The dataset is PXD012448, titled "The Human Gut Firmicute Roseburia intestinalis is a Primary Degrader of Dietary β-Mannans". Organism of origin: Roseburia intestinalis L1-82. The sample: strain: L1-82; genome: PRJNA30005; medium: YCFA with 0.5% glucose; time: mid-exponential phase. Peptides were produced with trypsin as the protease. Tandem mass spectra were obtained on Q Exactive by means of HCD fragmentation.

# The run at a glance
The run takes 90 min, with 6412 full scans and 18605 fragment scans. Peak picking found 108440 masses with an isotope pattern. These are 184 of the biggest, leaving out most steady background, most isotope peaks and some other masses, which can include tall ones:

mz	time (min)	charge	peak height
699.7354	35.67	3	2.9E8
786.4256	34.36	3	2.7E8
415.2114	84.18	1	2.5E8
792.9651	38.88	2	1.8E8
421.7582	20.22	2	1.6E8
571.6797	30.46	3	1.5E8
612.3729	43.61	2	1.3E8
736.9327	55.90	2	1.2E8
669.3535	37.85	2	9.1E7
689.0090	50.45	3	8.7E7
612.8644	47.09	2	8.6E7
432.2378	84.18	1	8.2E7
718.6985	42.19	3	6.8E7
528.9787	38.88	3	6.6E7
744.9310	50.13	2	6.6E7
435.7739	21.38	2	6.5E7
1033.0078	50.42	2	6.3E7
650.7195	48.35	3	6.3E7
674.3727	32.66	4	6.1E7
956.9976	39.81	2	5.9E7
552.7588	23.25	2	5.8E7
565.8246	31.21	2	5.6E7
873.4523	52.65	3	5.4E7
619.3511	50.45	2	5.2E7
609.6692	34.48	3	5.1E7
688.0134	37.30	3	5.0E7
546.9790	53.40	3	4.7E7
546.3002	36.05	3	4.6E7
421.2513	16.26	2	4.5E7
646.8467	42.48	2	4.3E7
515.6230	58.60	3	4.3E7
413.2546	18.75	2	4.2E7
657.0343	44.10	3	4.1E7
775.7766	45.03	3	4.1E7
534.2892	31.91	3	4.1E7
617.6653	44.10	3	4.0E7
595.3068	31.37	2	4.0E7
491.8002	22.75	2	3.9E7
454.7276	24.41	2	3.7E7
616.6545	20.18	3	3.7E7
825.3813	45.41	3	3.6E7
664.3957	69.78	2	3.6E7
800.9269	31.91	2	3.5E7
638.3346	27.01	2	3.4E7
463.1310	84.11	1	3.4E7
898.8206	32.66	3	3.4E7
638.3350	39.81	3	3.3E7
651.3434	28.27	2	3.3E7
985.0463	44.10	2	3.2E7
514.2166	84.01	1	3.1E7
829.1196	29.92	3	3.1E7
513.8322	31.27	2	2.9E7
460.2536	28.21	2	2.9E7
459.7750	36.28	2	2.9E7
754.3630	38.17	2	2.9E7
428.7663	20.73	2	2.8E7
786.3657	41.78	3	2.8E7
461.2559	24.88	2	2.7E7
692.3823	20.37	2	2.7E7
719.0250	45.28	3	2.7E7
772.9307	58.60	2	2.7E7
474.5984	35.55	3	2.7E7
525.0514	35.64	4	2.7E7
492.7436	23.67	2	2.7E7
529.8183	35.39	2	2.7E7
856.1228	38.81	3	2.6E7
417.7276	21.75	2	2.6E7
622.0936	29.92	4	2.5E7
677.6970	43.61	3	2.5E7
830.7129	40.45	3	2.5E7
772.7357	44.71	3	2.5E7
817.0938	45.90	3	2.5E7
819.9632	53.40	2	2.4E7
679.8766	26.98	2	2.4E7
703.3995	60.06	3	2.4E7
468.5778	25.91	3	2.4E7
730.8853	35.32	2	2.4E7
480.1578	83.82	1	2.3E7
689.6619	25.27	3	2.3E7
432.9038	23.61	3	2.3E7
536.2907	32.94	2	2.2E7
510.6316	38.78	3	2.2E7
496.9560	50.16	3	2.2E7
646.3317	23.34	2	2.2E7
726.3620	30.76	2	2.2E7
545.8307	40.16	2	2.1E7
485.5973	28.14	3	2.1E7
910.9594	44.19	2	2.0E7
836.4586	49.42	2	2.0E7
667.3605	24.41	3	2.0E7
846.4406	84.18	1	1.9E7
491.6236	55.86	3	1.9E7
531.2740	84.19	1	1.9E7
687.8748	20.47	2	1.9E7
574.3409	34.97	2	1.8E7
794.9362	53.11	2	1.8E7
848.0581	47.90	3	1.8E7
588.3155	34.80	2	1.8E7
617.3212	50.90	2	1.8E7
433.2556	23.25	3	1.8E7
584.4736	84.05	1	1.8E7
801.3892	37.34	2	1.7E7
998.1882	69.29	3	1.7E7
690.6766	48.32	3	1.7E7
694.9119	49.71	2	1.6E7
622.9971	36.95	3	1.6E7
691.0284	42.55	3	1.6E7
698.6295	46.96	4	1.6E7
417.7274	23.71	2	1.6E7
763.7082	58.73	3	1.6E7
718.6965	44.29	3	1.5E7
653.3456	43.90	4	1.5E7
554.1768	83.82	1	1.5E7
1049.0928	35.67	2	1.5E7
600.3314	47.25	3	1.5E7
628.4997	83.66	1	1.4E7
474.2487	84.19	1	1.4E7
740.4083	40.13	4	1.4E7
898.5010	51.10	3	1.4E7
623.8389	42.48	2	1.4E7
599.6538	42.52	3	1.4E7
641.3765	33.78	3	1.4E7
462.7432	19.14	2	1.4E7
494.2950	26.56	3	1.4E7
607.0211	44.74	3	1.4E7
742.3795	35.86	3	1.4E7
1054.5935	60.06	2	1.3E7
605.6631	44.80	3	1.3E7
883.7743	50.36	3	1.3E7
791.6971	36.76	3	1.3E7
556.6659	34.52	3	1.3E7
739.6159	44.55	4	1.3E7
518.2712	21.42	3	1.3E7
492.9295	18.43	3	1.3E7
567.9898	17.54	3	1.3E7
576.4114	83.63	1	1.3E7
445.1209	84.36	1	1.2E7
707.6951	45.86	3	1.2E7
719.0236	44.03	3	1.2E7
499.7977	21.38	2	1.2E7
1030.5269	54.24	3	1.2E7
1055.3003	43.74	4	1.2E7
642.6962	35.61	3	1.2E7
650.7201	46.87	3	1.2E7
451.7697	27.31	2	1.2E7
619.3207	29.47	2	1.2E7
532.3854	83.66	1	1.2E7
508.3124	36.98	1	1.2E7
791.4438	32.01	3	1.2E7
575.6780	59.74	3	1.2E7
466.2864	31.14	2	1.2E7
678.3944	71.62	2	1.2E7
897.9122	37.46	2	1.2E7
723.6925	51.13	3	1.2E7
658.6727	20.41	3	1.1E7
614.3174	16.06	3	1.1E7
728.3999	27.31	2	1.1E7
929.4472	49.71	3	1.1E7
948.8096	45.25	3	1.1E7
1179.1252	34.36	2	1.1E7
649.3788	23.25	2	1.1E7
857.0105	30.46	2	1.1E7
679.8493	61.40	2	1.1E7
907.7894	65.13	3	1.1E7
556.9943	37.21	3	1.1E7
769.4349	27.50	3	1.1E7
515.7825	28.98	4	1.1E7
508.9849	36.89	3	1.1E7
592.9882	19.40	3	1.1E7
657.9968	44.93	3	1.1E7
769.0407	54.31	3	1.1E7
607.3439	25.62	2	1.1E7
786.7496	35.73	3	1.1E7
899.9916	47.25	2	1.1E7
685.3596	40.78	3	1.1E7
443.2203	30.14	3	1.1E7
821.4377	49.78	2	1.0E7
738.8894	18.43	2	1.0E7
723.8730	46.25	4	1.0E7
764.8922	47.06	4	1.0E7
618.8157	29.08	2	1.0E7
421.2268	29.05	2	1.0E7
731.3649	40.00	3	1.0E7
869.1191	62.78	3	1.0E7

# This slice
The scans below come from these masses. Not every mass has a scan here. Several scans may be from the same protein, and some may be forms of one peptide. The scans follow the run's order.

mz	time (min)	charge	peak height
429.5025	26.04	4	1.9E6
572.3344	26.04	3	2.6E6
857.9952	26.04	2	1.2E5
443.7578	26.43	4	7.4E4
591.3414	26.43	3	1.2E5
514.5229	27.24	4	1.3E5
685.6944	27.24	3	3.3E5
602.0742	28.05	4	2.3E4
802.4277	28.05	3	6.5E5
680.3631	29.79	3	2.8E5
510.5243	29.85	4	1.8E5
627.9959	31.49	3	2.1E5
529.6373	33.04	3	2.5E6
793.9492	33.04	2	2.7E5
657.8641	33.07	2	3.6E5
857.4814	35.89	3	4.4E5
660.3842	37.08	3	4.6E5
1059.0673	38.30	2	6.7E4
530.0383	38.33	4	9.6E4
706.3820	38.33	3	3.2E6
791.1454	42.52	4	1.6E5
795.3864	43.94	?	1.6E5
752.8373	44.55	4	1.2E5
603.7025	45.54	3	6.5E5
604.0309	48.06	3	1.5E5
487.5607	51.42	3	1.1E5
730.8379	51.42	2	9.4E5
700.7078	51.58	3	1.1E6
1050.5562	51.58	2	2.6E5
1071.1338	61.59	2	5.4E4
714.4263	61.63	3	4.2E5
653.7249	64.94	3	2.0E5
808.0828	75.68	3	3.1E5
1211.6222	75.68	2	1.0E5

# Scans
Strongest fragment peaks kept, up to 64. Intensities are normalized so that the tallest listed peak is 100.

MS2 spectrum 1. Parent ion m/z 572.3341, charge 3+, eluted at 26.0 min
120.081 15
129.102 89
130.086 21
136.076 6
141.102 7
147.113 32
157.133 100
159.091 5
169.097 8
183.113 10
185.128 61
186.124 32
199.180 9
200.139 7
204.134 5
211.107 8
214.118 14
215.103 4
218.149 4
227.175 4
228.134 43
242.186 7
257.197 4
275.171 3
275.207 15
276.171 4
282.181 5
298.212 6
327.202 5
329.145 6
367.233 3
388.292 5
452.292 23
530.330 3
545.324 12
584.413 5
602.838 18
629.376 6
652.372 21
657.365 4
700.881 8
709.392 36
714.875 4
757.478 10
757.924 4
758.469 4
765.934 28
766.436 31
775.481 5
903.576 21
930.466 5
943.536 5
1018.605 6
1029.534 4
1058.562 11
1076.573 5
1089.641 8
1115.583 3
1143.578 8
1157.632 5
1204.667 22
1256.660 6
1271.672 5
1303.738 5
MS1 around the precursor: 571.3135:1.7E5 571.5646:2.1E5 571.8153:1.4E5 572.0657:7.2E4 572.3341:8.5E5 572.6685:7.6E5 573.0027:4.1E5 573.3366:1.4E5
Best candidate: ALLNVDADYRPVLKK [99%]
Explained peaks: 129.102 y1-H2O; 130.086 y1-NH3; 136.076 imm(Y); 147.113 y1; 157.133 a2; 185.128 b2; 186.124 internal NV-CO; 199.180 internal LL-CO; 200.139 internal LN-CO; 214.118 internal NV; 215.103 internal VD; 227.175 internal LL; 228.134 internal LN; 242.186 internal LK; 257.197 y2-H2O; 275.207 y2; 298.212 b3; 327.202 internal LNV; 329.145 internal NVD; 388.292 y3; 452.292 y7^2+; 545.324 y9^2+; 584.413 y5; 602.838 y10^2+; 652.372 y11^2+; 700.881 y12-NH3^2+; 709.392 y12^2+; 765.934 y13^2+; 766.436 y13^2+ iso1; 903.576 y7; 1018.605 y8; 1089.641 y9; 1204.667 y10; 1303.738 y11

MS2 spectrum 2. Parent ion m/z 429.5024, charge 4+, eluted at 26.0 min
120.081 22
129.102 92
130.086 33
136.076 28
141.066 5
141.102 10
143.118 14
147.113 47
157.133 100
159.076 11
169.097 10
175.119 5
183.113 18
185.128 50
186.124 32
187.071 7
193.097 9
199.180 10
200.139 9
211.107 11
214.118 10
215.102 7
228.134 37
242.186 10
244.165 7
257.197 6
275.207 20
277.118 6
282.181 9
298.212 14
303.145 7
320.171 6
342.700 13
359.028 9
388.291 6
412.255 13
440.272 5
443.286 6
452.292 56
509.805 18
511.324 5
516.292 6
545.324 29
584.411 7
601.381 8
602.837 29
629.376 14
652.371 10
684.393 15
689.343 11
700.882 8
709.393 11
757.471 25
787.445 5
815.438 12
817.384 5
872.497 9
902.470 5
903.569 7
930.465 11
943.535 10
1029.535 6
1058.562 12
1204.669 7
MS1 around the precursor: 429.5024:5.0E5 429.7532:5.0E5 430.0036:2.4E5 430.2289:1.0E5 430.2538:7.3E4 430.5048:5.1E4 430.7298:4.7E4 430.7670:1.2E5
Same neutral mass as scan 1, in a different charge state and at about the same time. Shared peaks include that scan's y5, y7, y7^2+, y9^2+, y10, y10^2+, y11^2+ and y12^2+.
Best candidate: ALLNVDADYRPVLKK [99%]
Explained peaks: 129.102 y1-H2O; 130.086 y1-NH3; 136.076 imm(Y); 147.113 y1; 157.133 a2; 159.076 internal DA-CO; 185.128 b2; 186.124 internal NV-CO; 187.071 internal DA; 200.139 internal LN-CO; 214.118 internal NV; 215.102 internal VD; 228.134 internal LN; 242.186 internal LK; 257.197 y2-H2O; 275.207 y2; 298.212 b3; 320.171 internal YR; 388.291 y3; 412.255 b4; 452.292 y7^2+; 509.805 y8^2+; 511.324 b5; 516.292 internal YRPV; 545.324 y9^2+; 584.411 y5; 602.837 y10^2+; 652.371 y11^2+; 700.882 y12-NH3^2+; 709.393 y12^2+; 903.569 y7; 1204.669 y10

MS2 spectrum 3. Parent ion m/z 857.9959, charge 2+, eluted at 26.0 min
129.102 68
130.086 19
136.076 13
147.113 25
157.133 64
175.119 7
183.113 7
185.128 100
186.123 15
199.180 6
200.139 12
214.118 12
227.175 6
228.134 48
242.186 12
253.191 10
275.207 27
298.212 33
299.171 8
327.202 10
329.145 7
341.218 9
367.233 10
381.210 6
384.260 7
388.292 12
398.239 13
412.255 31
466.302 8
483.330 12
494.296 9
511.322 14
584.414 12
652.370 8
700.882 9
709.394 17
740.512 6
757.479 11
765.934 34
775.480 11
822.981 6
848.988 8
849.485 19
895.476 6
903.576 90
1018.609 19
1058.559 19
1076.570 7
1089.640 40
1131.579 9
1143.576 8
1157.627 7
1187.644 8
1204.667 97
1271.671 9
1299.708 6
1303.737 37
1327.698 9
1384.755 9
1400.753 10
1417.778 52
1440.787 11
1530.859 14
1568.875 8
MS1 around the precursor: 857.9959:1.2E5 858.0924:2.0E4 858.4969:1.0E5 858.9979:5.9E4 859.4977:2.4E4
The same neutral mass as scan 1, at another charge and at about the same time. Recurring here: scan 1's y7, y8, y9, y10, y11, y11^2+, y12^2+ and y13^2+.
Best candidate: ALLNVDADYRPVLKK [99%]
Explained peaks: 129.102 y1-H2O; 130.086 y1-NH3; 136.076 imm(Y); 147.113 y1; 157.133 a2; 185.128 b2; 186.123 internal NV-CO; 199.180 internal LL-CO; 200.139 internal LN-CO; 214.118 internal NV; 227.175 internal LL; 228.134 internal LN; 242.186 internal LK; 275.207 y2; 298.212 b3; 327.202 internal LNV; 329.145 internal NVD; 341.218 internal LLN; 384.260 a4; 388.292 y3; 412.255 b4; 483.330 a5; 494.296 b5-NH3; 511.322 b5; 584.414 y5; 652.370 y11^2+; 700.882 y12-NH3^2+; 709.394 y12^2+; 740.512 y6; 765.934 y13^2+; 848.988 parent-H2O^2+; 849.485 parent-NH3^2+; 903.576 y7; 1018.609 y8; 1089.640 y9; 1131.579 b10; 1187.644 y10-NH3; 1204.667 y10; 1299.708 a12; 1303.737 y11; 1327.698 b12; 1400.753 y12-NH3; 1417.778 y12; 1440.787 b13; 1530.859 y13; 1568.875 b14

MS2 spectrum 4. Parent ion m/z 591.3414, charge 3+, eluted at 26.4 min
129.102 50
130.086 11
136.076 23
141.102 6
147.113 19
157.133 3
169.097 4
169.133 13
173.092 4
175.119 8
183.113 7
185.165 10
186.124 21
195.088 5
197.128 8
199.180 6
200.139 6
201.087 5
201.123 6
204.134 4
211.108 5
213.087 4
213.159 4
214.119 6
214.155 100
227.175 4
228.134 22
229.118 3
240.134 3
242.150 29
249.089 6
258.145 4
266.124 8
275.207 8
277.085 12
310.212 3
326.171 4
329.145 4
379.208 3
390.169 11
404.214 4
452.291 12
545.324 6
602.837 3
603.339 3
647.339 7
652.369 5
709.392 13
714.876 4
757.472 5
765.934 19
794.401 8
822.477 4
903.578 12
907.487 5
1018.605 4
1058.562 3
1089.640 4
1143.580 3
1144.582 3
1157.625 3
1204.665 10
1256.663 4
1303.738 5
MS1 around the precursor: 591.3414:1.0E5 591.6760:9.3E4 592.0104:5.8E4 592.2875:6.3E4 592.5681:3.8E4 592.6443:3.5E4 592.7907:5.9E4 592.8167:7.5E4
Relative to scan 2, this peptide measures about 57.02 Da heavier. The peaks in common include that scan's y2, y7, y7^2+, y9^2+, y10, y10^2+, y11^2+ and y12^2+. Moved by the same mass: that scan's b2 to 242.150.
Best candidate: [Carbamidomethyl]-ALLNVDADYRPVLKK [85%]
Explained peaks: 129.102 y1-H2O; 130.086 y1-NH3; 136.076 imm(Y); 147.113 y1; 169.133 internal PV-CO; 185.165 internal VL-CO; 186.124 internal NV-CO; 197.128 internal PV; 199.180 internal LL-CO; 200.139 internal LN-CO; 213.159 internal VL; 214.119 internal NV; 214.155 a2; 227.175 internal LL; 228.134 internal LN; 242.150 b2; 275.207 y2; 310.212 internal PVL; 329.145 internal NVD; 452.291 y7^2+; 545.324 y9^2+; 602.837 y10^2+; 603.339 y10^2+ iso1; 652.369 y11^2+; 709.392 y12^2+; 765.934 y13^2+; 822.477 y14^2+; 903.578 y7; 1018.605 y8; 1089.640 y9; 1204.665 y10; 1303.738 y11

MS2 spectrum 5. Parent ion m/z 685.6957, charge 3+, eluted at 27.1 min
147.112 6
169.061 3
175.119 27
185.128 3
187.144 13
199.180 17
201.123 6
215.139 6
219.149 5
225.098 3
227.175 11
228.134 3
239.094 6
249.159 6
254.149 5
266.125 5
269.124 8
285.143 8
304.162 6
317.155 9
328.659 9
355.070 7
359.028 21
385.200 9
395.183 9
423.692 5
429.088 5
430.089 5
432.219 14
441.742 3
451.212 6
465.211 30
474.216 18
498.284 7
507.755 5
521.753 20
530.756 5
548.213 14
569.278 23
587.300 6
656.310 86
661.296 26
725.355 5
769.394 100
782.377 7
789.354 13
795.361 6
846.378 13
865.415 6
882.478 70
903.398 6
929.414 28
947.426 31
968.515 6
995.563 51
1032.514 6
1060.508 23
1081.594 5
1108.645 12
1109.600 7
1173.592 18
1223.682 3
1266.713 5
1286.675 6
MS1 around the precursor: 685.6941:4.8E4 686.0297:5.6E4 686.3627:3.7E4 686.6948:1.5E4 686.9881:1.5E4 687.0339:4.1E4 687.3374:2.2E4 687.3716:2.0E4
Best candidate: M[Oxidation]RDEIQGTILIISHQER [99%]
Explained peaks: 175.119 y1; 187.144 internal TI-CO; 199.180 internal IL-CO; 201.123 internal IS; 215.139 internal TI; 225.098 internal SH; 227.175 internal IL; 266.125 internal HQ; 285.143 y4^2+; 304.162 y2; 328.659 y5^2+; 385.200 y6^2+; 395.183 b6^2+; 423.692 b7^2+; 432.219 y3; 441.742 y7^2+; 465.211 b8-H2O^2+; 474.216 b8^2+; 498.284 y8^2+; 521.753 b9-H2O^2+; 530.756 b9^2+; 548.213 b4; 569.278 y4; 587.300 b10^2+; 656.310 y5; 661.296 b5; 725.355 b6-CH4SO; 769.394 y6; 782.377 b7-CH4SO; 789.354 b6; 846.378 b7; 882.478 y7; 929.414 b8-H2O; 947.426 b8; 995.563 y8; 1032.514 a9; 1060.508 b9; 1108.645 y9; 1109.600 b10-CH4SO; 1173.592 b10; 1266.713 y11; 1286.675 b11

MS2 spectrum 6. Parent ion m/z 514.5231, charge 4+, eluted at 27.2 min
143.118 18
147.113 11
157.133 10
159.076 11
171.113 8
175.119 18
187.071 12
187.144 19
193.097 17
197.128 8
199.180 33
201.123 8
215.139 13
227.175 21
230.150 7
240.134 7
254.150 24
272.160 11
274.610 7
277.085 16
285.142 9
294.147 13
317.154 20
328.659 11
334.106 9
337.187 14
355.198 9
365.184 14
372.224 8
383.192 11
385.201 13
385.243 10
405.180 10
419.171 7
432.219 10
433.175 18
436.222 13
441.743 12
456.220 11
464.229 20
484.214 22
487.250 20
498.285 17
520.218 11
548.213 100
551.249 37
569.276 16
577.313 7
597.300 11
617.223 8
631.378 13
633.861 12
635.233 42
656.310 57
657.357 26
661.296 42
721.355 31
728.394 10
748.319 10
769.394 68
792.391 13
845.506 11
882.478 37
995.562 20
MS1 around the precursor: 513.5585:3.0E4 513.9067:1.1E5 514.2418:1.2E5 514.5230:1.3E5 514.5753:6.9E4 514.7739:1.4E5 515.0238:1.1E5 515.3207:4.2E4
The same neutral mass as scan 5, at another charge and at about the same time. Recurring here: scan 5's y5, y5^2+, y6, y6^2+, y7, y7^2+, y8 and y8^2+.
Best candidate: M[Oxidation]RDEIQGTILIISHQER [99%]
Explained peaks: 175.119 y1; 254.150 internal GTI-H2O; 272.160 internal GTI; 274.610 b4^2+; 285.142 y4^2+; 328.659 y5^2+; 385.201 y6^2+; 385.243 internal GTIL; 419.171 b3; 432.219 y3; 441.743 y7^2+; 484.214 b4-CH4SO; 498.285 y8^2+; 520.218 a4; 548.213 b4; 569.276 y4; 597.300 b5-CH4SO; 633.861 y11^2+; 656.310 y5; 661.296 b5; 769.394 y6; 882.478 y7; 995.562 y8
Looks chimeric with: M[Oxidation]EGVSDIAGIDAAM[Oxidation]K (3+, m/z 513.91): 147.113 y1; 277.085 b2; 294.147 y2; 334.106 b3; 365.184 y3; 433.175 b4; 436.222 y4; 551.249 y5; 635.233 b6; 721.355 y7; 748.319 b7; 792.391 y8

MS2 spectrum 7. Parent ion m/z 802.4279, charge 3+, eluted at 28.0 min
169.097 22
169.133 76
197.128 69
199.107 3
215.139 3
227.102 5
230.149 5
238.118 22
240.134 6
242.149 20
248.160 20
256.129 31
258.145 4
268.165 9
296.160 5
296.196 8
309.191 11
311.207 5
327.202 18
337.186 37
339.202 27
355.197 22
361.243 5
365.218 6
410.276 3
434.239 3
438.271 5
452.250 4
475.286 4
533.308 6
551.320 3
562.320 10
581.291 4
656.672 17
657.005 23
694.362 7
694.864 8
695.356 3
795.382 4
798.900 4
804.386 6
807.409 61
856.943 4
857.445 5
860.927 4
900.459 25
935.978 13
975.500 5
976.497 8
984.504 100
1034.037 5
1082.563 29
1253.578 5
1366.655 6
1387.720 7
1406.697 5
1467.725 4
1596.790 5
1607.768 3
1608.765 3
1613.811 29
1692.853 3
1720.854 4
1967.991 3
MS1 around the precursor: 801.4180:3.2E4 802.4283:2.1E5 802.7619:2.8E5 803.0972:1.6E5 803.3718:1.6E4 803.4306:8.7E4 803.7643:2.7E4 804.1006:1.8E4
Best candidate: AAVPVPASVPEPERNETVSNITK [99%]
Explained peaks: 169.097 internal PA; 169.133 internal VP-CO; 197.128 internal VP; 199.107 internal PE-CO; 215.139 internal IT; 227.102 internal PE; 230.149 y2-H2O; 238.118 internal PAS-H2O; 240.134 internal ASV-H2O; 242.149 b3; 248.160 y2; 256.129 internal PAS; 258.145 internal ASV; 268.165 internal AVP; 296.196 internal VPV; 311.207 a4; 339.202 b4; 355.197 internal VPAS; 361.243 y3; 365.218 internal PVPA; 410.276 a5; 438.271 b5; 452.250 internal PVPAS; 475.286 y4; 551.320 internal PVPASV; 562.320 y5; 581.291 internal PASVPE; 694.362 y12^2+; 694.864 y12^2+ iso1; 798.900 y14-NH3^2+; 807.409 y14^2+; 856.943 y15^2+; 857.445 y15^2+ iso1; 900.459 y16^2+; 935.978 y17^2+; 975.500 y18-H2O^2+; 984.504 y18^2+; 1034.037 y19^2+; 1082.563 y20^2+; 1387.720 y12; 1596.790 y14-NH3; 1613.811 y14; 1967.991 y18

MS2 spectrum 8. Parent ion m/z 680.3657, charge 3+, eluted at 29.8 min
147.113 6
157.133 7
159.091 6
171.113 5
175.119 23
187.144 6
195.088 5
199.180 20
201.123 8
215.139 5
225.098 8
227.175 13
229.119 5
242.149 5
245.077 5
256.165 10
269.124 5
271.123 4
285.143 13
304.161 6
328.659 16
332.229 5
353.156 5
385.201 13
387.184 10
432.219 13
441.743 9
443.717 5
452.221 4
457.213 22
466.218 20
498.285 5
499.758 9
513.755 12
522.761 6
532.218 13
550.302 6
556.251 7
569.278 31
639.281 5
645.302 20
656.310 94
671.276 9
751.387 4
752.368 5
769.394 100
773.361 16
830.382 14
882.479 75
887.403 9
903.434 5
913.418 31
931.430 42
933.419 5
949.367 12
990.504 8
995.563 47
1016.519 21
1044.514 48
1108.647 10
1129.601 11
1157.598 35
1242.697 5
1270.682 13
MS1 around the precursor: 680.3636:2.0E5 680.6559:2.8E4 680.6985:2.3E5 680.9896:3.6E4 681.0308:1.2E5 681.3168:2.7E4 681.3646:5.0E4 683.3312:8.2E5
Relative to scan 6, this peptide measures about 15.99 Da lighter. Recurring here: scan 6's y5, y5^2+, y6, y6^2+, y7, y7^2+, y8 and y8^2+. Shifted by that mass: that scan's b4 to 532.218, b5 to 645.302.
Best candidate: MRDEIQGTILIISHQER [99%]
Explained peaks: 175.119 y1; 187.144 internal TI-CO; 199.180 internal IL-CO; 201.123 internal IS; 215.139 internal TI; 225.098 internal SH; 227.175 internal IL; 242.149 internal IQ; 245.077 internal DE; 271.123 b2-NH3; 285.143 y4^2+; 304.161 y2; 328.659 y5^2+; 353.156 internal SHQ; 385.201 y6^2+; 387.184 b6^2+; 432.219 y3; 441.743 y7^2+; 457.213 b8-H2O^2+; 466.218 b8^2+; 498.285 y8^2+; 513.755 b9-H2O^2+; 522.761 b9^2+; 532.218 b4; 569.278 y4; 639.281 y5-NH3; 645.302 b5; 656.310 y5; 751.387 y6-H2O; 752.368 y6-NH3; 769.394 y6; 773.361 b6; 830.382 b7; 882.479 y7; 903.434 a8; 913.418 b8-H2O; 931.430 b8; 995.563 y8; 1016.519 a9; 1044.514 b9; 1108.647 y9; 1129.601 a10; 1157.598 b10; 1270.682 b11

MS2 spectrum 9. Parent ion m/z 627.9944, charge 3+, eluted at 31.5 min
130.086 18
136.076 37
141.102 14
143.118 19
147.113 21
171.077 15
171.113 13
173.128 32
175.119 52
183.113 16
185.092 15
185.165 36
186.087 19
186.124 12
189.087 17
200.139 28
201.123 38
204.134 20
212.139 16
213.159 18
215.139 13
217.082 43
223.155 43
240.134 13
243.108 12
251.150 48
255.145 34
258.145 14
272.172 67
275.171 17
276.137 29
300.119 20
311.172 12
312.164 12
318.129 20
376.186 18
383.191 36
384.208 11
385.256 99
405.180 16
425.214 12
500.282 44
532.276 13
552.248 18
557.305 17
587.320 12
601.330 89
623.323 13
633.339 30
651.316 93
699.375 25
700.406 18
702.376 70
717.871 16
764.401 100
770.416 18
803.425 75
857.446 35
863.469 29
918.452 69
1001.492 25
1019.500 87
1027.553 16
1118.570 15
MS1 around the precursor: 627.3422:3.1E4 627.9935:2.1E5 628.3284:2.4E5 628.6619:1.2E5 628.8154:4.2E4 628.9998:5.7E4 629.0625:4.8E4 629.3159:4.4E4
Best candidate: M[Oxidation]KEFVIVTDTTTDLPR [99%]
Explained peaks: 173.128 internal VT-CO; 175.119 y1; 183.113 internal VT-H2O; 185.165 internal VI-CO; 189.087 internal TD-CO; 201.123 internal VT; 212.139 b2-CH4SO; 213.159 internal VI; 217.082 internal TD; 240.134 internal KE-H2O; 255.145 y2-NH3; 258.145 internal KE; 272.172 y2; 276.137 b2; 300.119 internal TDT-H2O; 318.129 internal TDT; 376.186 internal EFV; 385.256 y3; 405.180 b3; 500.282 y4; 552.248 b4; 587.320 b5-CH4SO; 601.330 y5; 623.323 a5; 651.316 b5; 700.406 b6-CH4SO; 702.376 y6; 764.401 b6; 803.425 y7; 863.469 b7; 918.452 y8; 1001.492 y9-H2O; 1019.500 y9; 1118.570 y10

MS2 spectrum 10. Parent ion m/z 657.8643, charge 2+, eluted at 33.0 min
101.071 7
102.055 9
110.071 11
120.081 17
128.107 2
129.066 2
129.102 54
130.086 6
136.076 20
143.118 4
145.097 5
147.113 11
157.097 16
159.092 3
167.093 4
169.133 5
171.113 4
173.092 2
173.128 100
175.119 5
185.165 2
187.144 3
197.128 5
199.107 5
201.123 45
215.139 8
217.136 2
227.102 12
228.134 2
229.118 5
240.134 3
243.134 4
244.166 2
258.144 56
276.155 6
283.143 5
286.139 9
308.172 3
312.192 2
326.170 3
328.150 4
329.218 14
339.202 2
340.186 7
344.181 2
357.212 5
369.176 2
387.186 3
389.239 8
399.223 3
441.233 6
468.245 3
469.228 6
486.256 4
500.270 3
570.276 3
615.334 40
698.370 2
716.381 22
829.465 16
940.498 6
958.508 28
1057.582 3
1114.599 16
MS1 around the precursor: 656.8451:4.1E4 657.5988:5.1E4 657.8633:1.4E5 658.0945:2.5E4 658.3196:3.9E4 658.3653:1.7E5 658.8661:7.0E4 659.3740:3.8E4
Best candidate: SLGVEITPEIEK [99%]
Explained peaks: 102.055 imm(E); 129.102 y1-H2O; 130.086 y1-NH3; 143.118 internal LG-CO; 147.113 y1; 157.097 internal GV; 171.113 internal LG; 173.128 a2; 187.144 internal IT-CO; 197.128 internal IT-H2O; 199.107 internal TP; 201.123 b2; 215.139 internal IT; 227.102 internal PE; 229.118 internal VE; 240.134 b3-H2O; 243.134 internal EI; 258.144 b3; 276.155 y2; 286.139 internal GVE; 312.192 internal ITP; 326.170 internal EIT-H2O; 328.150 internal TPE; 329.218 a4; 339.202 b4-H2O; 340.186 internal PEI; 344.181 internal EIT; 357.212 b4; 389.239 y3; 399.223 internal LGVE; 441.233 internal EITP; 468.245 b5-H2O; 469.228 internal PEIE; 486.256 b5; 500.270 y4-H2O; 615.334 y5; 698.370 y6-H2O; 716.381 y6; 829.465 y7; 940.498 y8-H2O; 958.508 y8; 1057.582 y9; 1114.599 y10

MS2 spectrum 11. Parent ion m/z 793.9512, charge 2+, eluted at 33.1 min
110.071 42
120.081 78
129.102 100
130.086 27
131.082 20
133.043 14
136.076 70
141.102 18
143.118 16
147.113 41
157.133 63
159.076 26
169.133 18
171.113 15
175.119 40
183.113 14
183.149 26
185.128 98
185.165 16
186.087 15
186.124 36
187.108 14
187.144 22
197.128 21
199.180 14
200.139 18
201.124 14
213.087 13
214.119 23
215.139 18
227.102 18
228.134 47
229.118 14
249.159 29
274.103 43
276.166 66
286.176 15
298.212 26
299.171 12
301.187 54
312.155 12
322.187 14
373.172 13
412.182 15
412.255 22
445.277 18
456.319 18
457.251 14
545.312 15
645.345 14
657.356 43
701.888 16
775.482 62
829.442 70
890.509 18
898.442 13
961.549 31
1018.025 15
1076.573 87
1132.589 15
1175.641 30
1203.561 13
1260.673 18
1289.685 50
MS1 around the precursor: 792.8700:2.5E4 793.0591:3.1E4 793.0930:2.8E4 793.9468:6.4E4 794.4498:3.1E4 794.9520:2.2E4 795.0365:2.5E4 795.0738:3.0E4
Compared with scan 3, this peptide measures about 128.09 Da lighter. The peaks in common include that scan's b2, b3, b4 and y1. Shifted by that mass: scan 3's y5 to 456.319 (y4 here), y7 to 775.482 (y6 here), y8 to 890.509 (y7 here), y9 to 961.549 (y8 here), y10 to 1076.573 (y9 here).
Best candidate: ALLNVDADYRPVLK [99%]
Explained peaks: 129.102 y1-H2O; 130.086 y1-NH3; 136.076 imm(Y); 147.113 y1; 157.133 a2; 185.128 b2; 298.212 b3; 412.255 b4; 456.319 y4; 645.345 y11^2+; 701.888 y12^2+; 775.482 y6; 890.509 y7; 961.549 y8; 1076.573 y9; 1175.641 y10; 1289.685 y11

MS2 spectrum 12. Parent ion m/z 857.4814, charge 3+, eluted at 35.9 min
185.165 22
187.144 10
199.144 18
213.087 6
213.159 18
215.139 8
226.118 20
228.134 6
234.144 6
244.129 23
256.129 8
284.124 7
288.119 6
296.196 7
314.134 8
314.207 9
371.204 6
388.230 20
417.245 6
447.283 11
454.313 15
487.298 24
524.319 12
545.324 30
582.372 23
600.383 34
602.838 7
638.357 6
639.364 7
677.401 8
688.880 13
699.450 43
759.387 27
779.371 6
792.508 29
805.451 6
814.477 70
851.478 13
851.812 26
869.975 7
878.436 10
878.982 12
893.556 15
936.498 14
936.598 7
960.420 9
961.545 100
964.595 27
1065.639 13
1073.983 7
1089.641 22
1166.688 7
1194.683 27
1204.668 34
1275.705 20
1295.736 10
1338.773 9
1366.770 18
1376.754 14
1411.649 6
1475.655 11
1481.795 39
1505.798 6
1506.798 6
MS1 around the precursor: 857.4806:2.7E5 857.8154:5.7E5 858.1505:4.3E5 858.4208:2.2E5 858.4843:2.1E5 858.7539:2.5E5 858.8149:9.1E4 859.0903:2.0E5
Best candidate: VVVRQPLTATETADKFDVLVNVR [99%]
Explained peaks: 185.165 internal VL-CO; 187.144 internal LT-CO; 199.144 b2; 213.159 internal VL; 215.139 internal LT; 226.118 internal QP; 244.129 internal DK; 288.119 internal TAD; 371.204 y3-NH3; 388.230 y3; 447.283 b8^2+; 454.313 b4; 487.298 y4; 524.319 b10-H2O^2+; 545.324 y9^2+; 582.372 b5; 600.383 y5; 602.838 y10^2+; 638.357 y11^2+; 639.364 b12-H2O^2+; 688.880 y12^2+; 699.450 y6; 792.508 b7; 805.451 b15^2+; 814.477 y7; 851.478 parent-H2O^3+; 851.812 parent-NH3^3+; 869.975 b16-H2O^2+; 878.982 b16^2+; 893.556 b8; 936.498 b17^2+; 936.598 a9; 961.545 y8; 964.595 b9; 1065.639 b10; 1089.641 y9; 1166.688 a11; 1194.683 b11; 1204.668 y10; 1275.705 y11; 1295.736 b12; 1338.773 a13; 1366.770 b13; 1376.754 y12; 1481.795 b14; 1505.798 y13; 1506.798 y13 iso1

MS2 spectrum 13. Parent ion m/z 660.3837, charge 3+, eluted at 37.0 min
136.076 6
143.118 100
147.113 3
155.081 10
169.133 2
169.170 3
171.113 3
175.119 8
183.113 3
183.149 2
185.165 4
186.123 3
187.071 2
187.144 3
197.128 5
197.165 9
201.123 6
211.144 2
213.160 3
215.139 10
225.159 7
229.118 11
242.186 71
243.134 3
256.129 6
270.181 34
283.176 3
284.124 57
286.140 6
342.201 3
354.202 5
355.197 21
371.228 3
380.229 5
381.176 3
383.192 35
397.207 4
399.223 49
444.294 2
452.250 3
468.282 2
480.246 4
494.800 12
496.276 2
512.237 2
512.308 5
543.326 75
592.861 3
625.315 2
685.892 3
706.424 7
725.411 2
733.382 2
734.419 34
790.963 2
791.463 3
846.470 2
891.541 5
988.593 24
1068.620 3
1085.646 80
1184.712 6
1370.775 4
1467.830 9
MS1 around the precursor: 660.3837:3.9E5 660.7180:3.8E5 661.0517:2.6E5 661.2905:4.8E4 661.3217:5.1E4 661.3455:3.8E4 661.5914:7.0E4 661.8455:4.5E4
Best candidate: no reliable match

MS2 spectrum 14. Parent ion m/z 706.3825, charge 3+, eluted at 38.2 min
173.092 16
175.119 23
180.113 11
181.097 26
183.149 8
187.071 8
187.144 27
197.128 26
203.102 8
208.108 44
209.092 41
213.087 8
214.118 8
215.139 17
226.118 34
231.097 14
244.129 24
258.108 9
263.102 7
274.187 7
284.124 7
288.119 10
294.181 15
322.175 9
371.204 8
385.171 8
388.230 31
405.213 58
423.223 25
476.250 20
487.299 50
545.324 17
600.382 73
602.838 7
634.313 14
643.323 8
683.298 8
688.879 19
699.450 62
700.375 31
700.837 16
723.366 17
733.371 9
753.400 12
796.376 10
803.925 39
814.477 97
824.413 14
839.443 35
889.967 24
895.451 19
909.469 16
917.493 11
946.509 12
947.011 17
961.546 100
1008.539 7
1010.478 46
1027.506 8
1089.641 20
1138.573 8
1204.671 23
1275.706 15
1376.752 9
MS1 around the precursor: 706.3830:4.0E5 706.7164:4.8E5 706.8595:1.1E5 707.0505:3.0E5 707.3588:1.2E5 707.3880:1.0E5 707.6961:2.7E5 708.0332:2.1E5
Relative to scan 12, this peptide measures about 453.30 Da lighter. Shared peaks include that scan's y8, y9, y9^2+, y10, y10^2+, y11, y12 and y12^2+.
Best candidate: QPLTATETADKFDVLVNVR [99%]
Explained peaks: 173.092 internal TA; 175.119 y1; 187.071 internal AD; 187.144 internal LT-CO; 197.128 internal LT-H2O; 203.102 internal TE-CO; 208.108 b2-H2O; 209.092 b2-NH3; 213.087 internal TE-H2O; 214.118 internal VN; 215.139 internal LT; 226.118 b2; 231.097 internal TE; 244.129 internal DK; 263.102 internal FD; 274.187 y2; 288.119 internal TAD; 322.175 b3-NH3; 371.204 y3-NH3; 388.230 y3; 423.223 b4-NH3; 487.299 y4; 545.324 y9^2+; 600.382 y5; 602.838 y10^2+; 643.323 b12-H2O^2+; 688.879 y12^2+; 699.450 y6; 700.375 parent-H2O^3+; 700.837 b13-H2O^2+; 723.366 b7-H2O; 753.400 y13^2+; 803.925 y14^2+; 814.477 y7; 824.413 b8-H2O; 839.443 y15^2+; 889.967 y16^2+; 895.451 b9-H2O; 946.509 y17^2+; 947.011 y17^2+ iso1; 961.546 y8; 1010.478 b10-H2O; 1089.641 y9; 1138.573 b11-H2O; 1204.671 y10; 1275.706 y11; 1376.752 y12

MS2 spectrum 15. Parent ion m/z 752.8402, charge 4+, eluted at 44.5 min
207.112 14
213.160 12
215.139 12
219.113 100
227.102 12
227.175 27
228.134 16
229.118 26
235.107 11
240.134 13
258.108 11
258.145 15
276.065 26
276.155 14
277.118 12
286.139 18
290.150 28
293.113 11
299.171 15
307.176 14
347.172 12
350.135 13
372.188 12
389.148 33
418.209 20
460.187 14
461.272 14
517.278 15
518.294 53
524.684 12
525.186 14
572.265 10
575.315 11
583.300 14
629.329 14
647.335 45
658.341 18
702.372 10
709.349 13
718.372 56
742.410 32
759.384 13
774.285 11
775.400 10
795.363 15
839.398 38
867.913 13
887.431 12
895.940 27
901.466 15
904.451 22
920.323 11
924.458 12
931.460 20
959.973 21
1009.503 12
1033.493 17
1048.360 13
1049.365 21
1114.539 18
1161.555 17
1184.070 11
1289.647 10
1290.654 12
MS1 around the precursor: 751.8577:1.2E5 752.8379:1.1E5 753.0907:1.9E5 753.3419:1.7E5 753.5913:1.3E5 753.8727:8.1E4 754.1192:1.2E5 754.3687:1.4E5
Best candidate: unidentified

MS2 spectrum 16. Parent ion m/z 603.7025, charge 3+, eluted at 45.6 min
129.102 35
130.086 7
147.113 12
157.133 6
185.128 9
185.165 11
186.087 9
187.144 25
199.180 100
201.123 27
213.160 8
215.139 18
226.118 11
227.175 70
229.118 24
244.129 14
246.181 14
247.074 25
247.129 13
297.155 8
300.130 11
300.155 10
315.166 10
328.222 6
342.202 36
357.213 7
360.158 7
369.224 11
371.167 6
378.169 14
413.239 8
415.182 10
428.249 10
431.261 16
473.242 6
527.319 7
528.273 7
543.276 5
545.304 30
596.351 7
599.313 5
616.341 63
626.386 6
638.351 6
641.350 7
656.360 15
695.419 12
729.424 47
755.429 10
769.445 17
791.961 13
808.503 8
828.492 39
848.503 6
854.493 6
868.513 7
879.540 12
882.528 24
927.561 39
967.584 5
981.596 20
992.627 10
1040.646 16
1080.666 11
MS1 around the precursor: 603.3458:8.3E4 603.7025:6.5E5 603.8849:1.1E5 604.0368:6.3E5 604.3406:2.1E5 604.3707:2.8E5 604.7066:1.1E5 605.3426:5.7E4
Best candidate: ILDIADKIVVIANGQVK [99%]
Explained peaks: 129.102 y1-H2O; 130.086 y1-NH3; 147.113 y1; 157.133 internal IA-CO; 185.128 internal IA; 185.165 internal IV-CO; 186.087 internal AN; 199.180 a2; 201.123 internal LD-CO; 213.160 internal IV; 227.175 b2; 229.118 internal LD; 244.129 internal DK; 246.181 y2; 300.130 internal NGQ; 300.155 internal DIA; 315.166 internal ADK; 342.202 b3; 357.213 y3-NH3; 371.167 internal ANGQ; 413.239 internal LDIA; 415.182 internal DIAD; 428.249 internal IADK; 431.261 y4; 528.273 y5-NH3; 545.304 y5; 599.313 y6-NH3; 616.341 y6; 641.350 b6; 729.424 y7; 769.445 b7; 791.961 y15^2+; 828.492 y8; 848.503 y16^2+; 882.528 b8; 927.561 y9; 981.596 b9; 1040.646 y10; 1080.666 b10

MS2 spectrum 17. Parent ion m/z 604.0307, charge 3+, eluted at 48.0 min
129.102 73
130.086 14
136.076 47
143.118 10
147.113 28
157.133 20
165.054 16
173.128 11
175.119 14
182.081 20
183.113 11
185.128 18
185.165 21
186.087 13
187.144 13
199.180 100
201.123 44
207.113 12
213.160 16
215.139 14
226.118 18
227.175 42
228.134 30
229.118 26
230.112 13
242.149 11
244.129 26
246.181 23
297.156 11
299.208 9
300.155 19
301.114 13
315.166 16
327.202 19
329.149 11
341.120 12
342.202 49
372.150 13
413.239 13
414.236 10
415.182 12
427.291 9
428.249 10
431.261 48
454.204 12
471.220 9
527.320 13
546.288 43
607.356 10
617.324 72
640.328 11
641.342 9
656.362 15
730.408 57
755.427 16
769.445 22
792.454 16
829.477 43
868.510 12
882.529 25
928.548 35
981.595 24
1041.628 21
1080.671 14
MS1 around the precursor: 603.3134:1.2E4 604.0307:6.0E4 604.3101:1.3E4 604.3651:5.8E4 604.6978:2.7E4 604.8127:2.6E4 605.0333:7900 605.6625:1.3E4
Against scan 16, this peptide measures about 0.98 Da heavier. Recurring here: that scan's b3, b7, b8, b9, b10, y1, y2 and y4. Shifted by that mass: that scan's y5 to 546.288, y6 to 617.324, y7 to 730.408, y8 to 829.477, y9 to 928.548.
Best candidate: ILDIADKIVVIAN[Deamidated]GQVK [99%]
Explained peaks: 129.102 y1-H2O; 130.086 y1-NH3; 147.113 y1; 157.133 internal IA-CO; 185.128 internal IA; 185.165 internal IV-CO; 186.087 internal GQ; 199.180 a2; 201.123 internal LD-CO; 213.160 internal IV; 227.175 b2; 228.134 internal QV; 229.118 internal LD; 244.129 internal DK; 246.181 y2; 300.155 internal DIA; 301.114 internal N[Deamidated]GQ; 315.166 internal ADK; 342.202 b3; 372.150 internal AN[Deamidated]GQ; 413.239 internal LDIA; 414.236 y4-NH3; 415.182 internal DIAD; 428.249 internal IADK; 431.261 y4; 546.288 y5; 617.324 y6; 730.408 y7; 769.445 b7; 792.454 y15^2+; 829.477 y8; 882.529 b8; 928.548 y9; 981.595 b9; 1041.628 y10; 1080.671 b10

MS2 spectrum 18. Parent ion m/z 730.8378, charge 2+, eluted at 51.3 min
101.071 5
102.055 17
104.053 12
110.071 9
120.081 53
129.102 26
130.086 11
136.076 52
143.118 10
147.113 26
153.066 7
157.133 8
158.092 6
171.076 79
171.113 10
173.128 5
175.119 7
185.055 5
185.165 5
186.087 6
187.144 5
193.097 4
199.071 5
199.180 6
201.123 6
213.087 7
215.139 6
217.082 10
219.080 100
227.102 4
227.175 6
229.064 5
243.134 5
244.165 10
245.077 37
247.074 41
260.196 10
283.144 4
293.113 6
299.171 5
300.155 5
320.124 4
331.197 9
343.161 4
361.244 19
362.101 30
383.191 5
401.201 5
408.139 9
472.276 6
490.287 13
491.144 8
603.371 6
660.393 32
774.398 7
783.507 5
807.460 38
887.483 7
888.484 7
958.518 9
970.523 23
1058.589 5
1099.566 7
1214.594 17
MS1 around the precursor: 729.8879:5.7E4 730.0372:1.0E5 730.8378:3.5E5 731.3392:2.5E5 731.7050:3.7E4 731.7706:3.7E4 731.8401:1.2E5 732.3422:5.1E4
Best candidate: DMDEYFGLETLK [99%]
Explained peaks: 102.055 imm(E); 104.053 imm(M); 120.081 imm(F); 129.102 y1-H2O; 130.086 y1-NH3; 136.076 imm(Y); 143.118 internal GL-CO; 147.113 y1; 171.113 internal GL; 187.144 internal TL-CO; 215.139 internal TL; 217.082 internal DE-CO; 219.080 a2; 229.064 b2-H2O; 243.134 internal LE; 245.077 internal DE; 247.074 b2; 260.196 y2; 293.113 internal EY; 300.155 internal GLE; 361.244 y3; 362.101 b3; 401.201 internal GLET; 408.139 internal DEY; 472.276 y4-H2O; 490.287 y4; 491.144 b4; 603.371 y5; 660.393 y6; 807.460 y7; 970.523 y8; 1099.566 y9; 1214.594 y10

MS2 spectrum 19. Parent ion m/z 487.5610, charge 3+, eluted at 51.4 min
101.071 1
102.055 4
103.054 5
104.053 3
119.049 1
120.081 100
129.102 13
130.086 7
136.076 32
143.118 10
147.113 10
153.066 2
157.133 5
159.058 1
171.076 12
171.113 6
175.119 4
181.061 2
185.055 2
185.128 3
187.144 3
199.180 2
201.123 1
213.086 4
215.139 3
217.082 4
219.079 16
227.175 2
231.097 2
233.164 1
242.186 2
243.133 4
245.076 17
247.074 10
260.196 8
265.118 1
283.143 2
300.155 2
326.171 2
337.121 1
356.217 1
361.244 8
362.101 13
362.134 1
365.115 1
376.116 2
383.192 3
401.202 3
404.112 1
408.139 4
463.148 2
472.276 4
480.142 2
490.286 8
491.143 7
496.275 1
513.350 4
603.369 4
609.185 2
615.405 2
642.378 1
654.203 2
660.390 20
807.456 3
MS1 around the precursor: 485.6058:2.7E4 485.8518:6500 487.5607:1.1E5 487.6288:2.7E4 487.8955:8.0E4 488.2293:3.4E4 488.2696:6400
Same neutral mass as scan 18, in a different charge state and at about the same time. Shared peaks include scan 18's b4, y1, y2, y3, y4, y5, y6 and y7.
Best candidate: DMDEYFGLETLK [99%]
Explained peaks: 102.055 imm(E); 104.053 imm(M); 120.081 imm(F); 129.102 y1-H2O; 130.086 y1-NH3; 136.076 imm(Y); 143.118 internal GL-CO; 147.113 y1; 171.113 internal GL; 187.144 internal TL-CO; 213.086 internal ET-H2O; 215.139 internal TL; 217.082 internal DE-CO; 219.079 a2; 231.097 internal ET; 242.186 y2-H2O; 243.133 internal LE; 245.076 internal DE; 247.074 b2; 260.196 y2; 300.155 internal GLE; 361.244 y3; 362.101 b3; 376.116 internal MDE; 401.202 internal GLET; 408.139 internal DEY; 463.148 a4; 472.276 y4-H2O; 490.286 y4; 491.143 b4; 603.369 y5; 642.378 y6-H2O; 654.203 b5; 660.390 y6; 807.456 y7

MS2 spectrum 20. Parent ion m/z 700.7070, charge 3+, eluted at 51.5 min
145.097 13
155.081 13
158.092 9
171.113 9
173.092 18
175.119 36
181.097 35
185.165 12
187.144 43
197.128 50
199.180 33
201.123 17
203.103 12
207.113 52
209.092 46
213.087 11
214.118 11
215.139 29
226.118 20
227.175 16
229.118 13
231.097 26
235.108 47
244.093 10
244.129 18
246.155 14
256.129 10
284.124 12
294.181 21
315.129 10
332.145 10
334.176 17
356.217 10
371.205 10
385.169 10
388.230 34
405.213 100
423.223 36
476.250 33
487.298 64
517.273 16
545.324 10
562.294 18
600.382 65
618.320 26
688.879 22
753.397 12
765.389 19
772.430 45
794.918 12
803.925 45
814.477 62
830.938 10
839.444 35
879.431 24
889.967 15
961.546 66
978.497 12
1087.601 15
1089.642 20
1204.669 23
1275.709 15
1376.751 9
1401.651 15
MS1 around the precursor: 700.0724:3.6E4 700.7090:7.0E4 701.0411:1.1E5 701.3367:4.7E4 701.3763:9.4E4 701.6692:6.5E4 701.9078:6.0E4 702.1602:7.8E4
Against scan 14, the neutral mass is about 17.03 Da lighter. The peaks in common include that scan's y10, y11, y12, y12^2+, y13^2+, y14^2+, y15^2+ and y16^2+. Shifted by that mass: that scan's b2 to 209.092.
Best candidate: [Gln->pyro-Glu]-QPLTATETADKFDVLVNVR [99%]
Explained peaks: 145.097 internal TA-CO; 155.081 internal TA-H2O; 158.092 y1-NH3; 173.092 internal TA; 175.119 y1; 181.097 a2; 187.144 internal LT-CO; 197.128 internal LT-H2O; 203.103 internal TE-CO; 209.092 b2; 213.087 internal TE-H2O; 214.118 internal VN; 215.139 internal LT; 231.097 internal TE; 244.129 internal DK; 294.181 a3; 332.145 internal TET; 371.205 y3-NH3; 388.230 y3; 405.213 b4-H2O; 423.223 b4; 476.250 b5-H2O; 487.298 y4; 545.324 y9^2+; 600.382 y5; 688.879 y12^2+; 753.397 y13^2+; 794.918 y14-H2O^2+; 803.925 y14^2+; 814.477 y7; 839.444 y15^2+; 889.967 y16^2+; 961.546 y8; 1089.642 y9; 1204.669 y10; 1275.709 y11; 1376.751 y12; 1401.651 b13
Looks chimeric with: SFVAGADISEM[Oxidation]VNFTAAEAR (3+, m/z 701.33): 235.108 b2; 246.155 y2; 334.176 b3; 517.273 y5; 618.320 y6; 765.389 y7; 879.431 y8; 978.497 y9

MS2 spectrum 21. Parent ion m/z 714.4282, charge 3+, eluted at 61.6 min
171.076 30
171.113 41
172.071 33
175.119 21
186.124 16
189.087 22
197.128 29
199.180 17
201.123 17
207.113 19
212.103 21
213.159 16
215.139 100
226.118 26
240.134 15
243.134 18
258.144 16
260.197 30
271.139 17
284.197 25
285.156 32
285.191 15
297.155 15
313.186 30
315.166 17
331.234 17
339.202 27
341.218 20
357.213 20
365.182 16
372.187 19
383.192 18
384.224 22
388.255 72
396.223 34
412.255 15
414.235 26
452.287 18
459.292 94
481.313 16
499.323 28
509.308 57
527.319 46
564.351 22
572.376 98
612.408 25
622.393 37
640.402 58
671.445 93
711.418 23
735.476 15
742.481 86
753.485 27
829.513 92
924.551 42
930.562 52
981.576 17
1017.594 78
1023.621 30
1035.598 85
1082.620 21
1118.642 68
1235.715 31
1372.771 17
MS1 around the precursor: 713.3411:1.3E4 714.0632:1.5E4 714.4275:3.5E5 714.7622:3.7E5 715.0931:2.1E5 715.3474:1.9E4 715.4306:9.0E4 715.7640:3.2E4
Best candidate: IGLGSVIIGNVTSTSAVIAGAIK [99%]
Explained peaks: 171.076 internal TS-H2O; 171.113 b2; 172.071 internal GN; 189.087 internal TS; 201.123 internal VT; 213.159 internal VI; 240.134 internal LGS-H2O; 258.144 internal LGS; 260.197 y2; 271.139 internal GNV; 284.197 b3; 285.156 internal IGN; 297.155 internal NVT-H2O; 313.186 internal IAGA; 315.166 internal NVT; 331.234 y3; 341.218 b4; 357.213 internal LGSV; 372.187 internal GNVT; 384.224 internal IGNV; 388.255 y4; 459.292 y5; 499.323 a6; 527.319 b6; 572.376 y6; 612.408 a7; 622.393 b7-H2O; 640.402 b7; 671.445 y7; 735.476 b8-H2O; 742.481 y8; 753.485 b8; 829.513 y9; 924.551 b10; 930.562 y10; 1017.594 y11; 1023.621 b11; 1118.642 y12
Looks chimeric with: EITGILAAHSIPNLFYILR (3+, m/z 714.41): 175.119 y1; 243.134 b2; 564.351 y4; 711.418 y5; 1035.598 y8; 1235.715 y10; 1372.771 y11

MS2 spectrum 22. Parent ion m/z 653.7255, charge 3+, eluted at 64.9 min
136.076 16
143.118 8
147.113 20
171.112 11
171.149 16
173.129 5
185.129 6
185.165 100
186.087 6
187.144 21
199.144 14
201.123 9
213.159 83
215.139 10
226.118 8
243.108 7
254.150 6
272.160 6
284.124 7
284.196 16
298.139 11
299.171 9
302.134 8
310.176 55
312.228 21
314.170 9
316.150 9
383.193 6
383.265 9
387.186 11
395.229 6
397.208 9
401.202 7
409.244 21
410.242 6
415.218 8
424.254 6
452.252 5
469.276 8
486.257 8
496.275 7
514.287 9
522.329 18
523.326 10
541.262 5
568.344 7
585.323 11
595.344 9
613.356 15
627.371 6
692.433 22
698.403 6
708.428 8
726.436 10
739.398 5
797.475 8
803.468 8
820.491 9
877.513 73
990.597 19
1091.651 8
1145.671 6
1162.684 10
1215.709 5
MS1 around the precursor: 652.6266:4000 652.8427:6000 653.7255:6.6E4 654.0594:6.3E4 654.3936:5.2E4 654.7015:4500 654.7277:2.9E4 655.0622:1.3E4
Best candidate: IVVVDSLAATLGQGLLVYK [99%]
Explained peaks: 136.076 imm(Y); 143.118 internal LG-CO; 147.113 y1; 171.112 internal LG; 171.149 internal VV-CO; 173.129 internal SL-CO; 185.129 internal LA; 185.165 a2; 186.087 internal GQ; 187.144 internal TL-CO; 199.144 internal VV; 201.123 internal SL; 213.159 b2; 215.139 internal TL; 243.108 internal GQG; 254.150 internal SLA-H2O; 272.160 internal SLA; 284.124 internal VDS-H2O; 284.196 internal GLL; 298.139 internal DSL-H2O; 299.171 internal LGQ; 302.134 internal VDS; 310.176 y2; 312.228 b3; 314.170 internal VVD; 316.150 internal DSL; 383.265 internal GLLV; 387.186 internal DSLA; 401.202 internal VVDS; 409.244 y3; 415.218 internal VDSL; 522.329 y4; 595.344 b6-H2O; 613.356 b6; 692.433 y6; 708.428 b7-H2O; 726.436 b7; 797.475 b8; 803.468 y7-NH3; 820.491 y7; 877.513 y8; 990.597 y9; 1091.651 y10; 1162.684 y11; 1215.709 y12-H2O

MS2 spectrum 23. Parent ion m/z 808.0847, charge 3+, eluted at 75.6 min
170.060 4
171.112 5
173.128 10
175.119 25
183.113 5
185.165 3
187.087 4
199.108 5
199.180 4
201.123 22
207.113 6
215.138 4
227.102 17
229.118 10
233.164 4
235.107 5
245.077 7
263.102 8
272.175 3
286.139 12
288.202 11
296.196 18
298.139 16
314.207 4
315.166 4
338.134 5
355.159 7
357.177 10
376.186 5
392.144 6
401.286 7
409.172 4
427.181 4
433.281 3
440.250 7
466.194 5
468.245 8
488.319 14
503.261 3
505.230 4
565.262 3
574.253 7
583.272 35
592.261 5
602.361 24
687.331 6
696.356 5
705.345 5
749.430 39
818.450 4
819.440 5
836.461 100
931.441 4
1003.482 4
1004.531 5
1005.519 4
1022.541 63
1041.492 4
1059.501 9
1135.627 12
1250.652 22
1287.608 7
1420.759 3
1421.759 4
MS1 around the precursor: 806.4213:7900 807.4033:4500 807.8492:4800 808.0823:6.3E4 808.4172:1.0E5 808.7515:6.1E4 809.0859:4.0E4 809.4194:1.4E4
Best candidate: LSIFDEPEAGIDLWSFNSLIR [99%]
Explained peaks: 171.112 internal GI; 173.128 a2; 175.119 y1; 183.113 b2-H2O; 199.108 internal EP-CO; 201.123 b2; 207.113 internal SF-CO; 227.102 internal EP; 229.118 internal ID; 235.107 internal SF; 245.077 internal DE; 263.102 internal FD; 286.139 internal GID; 288.202 y2; 296.196 b3-H2O; 298.139 internal PEA; 314.207 b3; 315.166 internal NSL; 355.159 internal PEAG; 357.177 internal AGID; 376.186 internal IFD; 392.144 internal FDE; 401.286 y3; 427.181 internal EPEA; 468.245 internal PEAGI; 488.319 y4; 503.261 y8-NH3^2+; 505.230 internal IFDE; 583.272 internal PEAGID; 602.361 y5; 687.331 b6-H2O; 705.345 b6; 749.430 y6; 818.450 y7-H2O; 819.440 y7-NH3; 836.461 y7; 931.441 b8; 1004.531 y8-H2O; 1005.519 y8-NH3; 1022.541 y8; 1041.492 b10-H2O; 1059.501 b10; 1135.627 y9; 1250.652 y10; 1287.608 b12; 1420.759 y12; 1421.759 y12 iso1

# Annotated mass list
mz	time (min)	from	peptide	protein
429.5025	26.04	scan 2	ALLNVDADYRPVLKK	rpsI
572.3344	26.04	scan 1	ALLNVDADYRPVLKK	rpsI
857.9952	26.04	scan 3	ALLNVDADYRPVLKK	rpsI
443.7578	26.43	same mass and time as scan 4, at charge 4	[Carbamidomethyl]-ALLNVDADYRPVLKK	rpsI
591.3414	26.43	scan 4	[Carbamidomethyl]-ALLNVDADYRPVLKK	rpsI
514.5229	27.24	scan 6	M[Oxidation]RDEIQGTILIISHQER	Lipopolysaccharide export system ATP-binding protein LptB (C7GG34)
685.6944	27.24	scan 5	M[Oxidation]RDEIQGTILIISHQER	Lipopolysaccharide export system ATP-binding protein LptB (C7GG34)
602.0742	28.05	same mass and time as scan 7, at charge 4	AAVPVPASVPEPERNETVSNITK	Polymer-forming cytoskeletal (A0AAQ2UBL3)
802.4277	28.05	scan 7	AAVPVPASVPEPERNETVSNITK	Polymer-forming cytoskeletal (A0AAQ2UBL3)
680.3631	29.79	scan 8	MRDEIQGTILIISHQER	Lipopolysaccharide export system ATP-binding protein LptB (C7GG34)
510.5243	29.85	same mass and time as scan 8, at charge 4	MRDEIQGTILIISHQER	Lipopolysaccharide export system ATP-binding protein LptB (C7GG34)
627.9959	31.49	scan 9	M[Oxidation]KEFVIVTDTTTDLPR	DegV domain-containing protein (C7GAB5)
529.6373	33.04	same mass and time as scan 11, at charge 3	ALLNVDADYRPVLK	rpsI
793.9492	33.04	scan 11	ALLNVDADYRPVLK	rpsI
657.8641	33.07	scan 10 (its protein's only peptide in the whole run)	SLGVEITPEIEK	Minor structural protein (C7GC04) (rests on one peptide)
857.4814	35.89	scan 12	VVVRQPLTATETADKFDVLVNVR	rpsI
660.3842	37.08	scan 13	unknown	-
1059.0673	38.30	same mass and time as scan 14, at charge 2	QPLTATETADKFDVLVNVR	rpsI
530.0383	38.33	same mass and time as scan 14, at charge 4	QPLTATETADKFDVLVNVR	rpsI
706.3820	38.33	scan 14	QPLTATETADKFDVLVNVR	rpsI
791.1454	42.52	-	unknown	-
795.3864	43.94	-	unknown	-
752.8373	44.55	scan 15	unknown	-
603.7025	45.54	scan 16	ILDIADKIVVIANGQVK	Lipopolysaccharide export system ATP-binding protein LptB (C7GG34)
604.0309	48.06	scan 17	ILDIADKIVVIAN[Deamidated]GQVK	Lipopolysaccharide export system ATP-binding protein LptB (C7GG34)
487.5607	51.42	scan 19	DMDEYFGLETLK	rpsI
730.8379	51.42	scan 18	DMDEYFGLETLK	rpsI
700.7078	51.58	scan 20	[Gln->pyro-Glu]-QPLTATETADKFDVLVNVR	rpsI
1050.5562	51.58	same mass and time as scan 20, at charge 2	[Gln->pyro-Glu]-QPLTATETADKFDVLVNVR	rpsI
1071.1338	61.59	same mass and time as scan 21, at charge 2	IGLGSVIIGNVTSTSAVIAGAIK	Polymer-forming cytoskeletal (A0AAQ2UBL3)
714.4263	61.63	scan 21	IGLGSVIIGNVTSTSAVIAGAIK	Polymer-forming cytoskeletal (A0AAQ2UBL3)
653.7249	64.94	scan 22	IVVVDSLAATLGQGLLVYK	DegV domain-containing protein (C7GAB5)
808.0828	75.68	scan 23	LSIFDEPEAGIDLWSFNSLIR	Lipopolysaccharide export system ATP-binding protein LptB (C7GG34)
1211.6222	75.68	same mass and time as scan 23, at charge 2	LSIFDEPEAGIDLWSFNSLIR	Lipopolysaccharide export system ATP-binding protein LptB (C7GG34)

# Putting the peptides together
- Scans 1, 2, 3, 4, 11, 12, 14, 18, 19 and 20: 5 peptides of Small ribosomal subunit protein uS9 (rpsI, C7G8L2). These scans cover residues 34-68 and 86-100 of its 130 residues.
- Scans 5, 6, 8, 16, 17 and 23: 3 peptides of Lipopolysaccharide export system ATP-binding protein LptB (lptB_1, C7GG34). These scans cover residues 156-176 and 181-214 of its 240 residues.
- Scans 7 and 21: 2 peptides of Polymer-forming cytoskeletal (RIL182_02156, A0AAQ2UBL3). These scans cover residues 88-110 and 207-229 of its 289 residues.
- Scans 9 and 22: 2 peptides of DegV domain-containing protein (RIL182_02947, C7GAB5). These scans cover residues 1-16 and 116-134 of its 290 residues.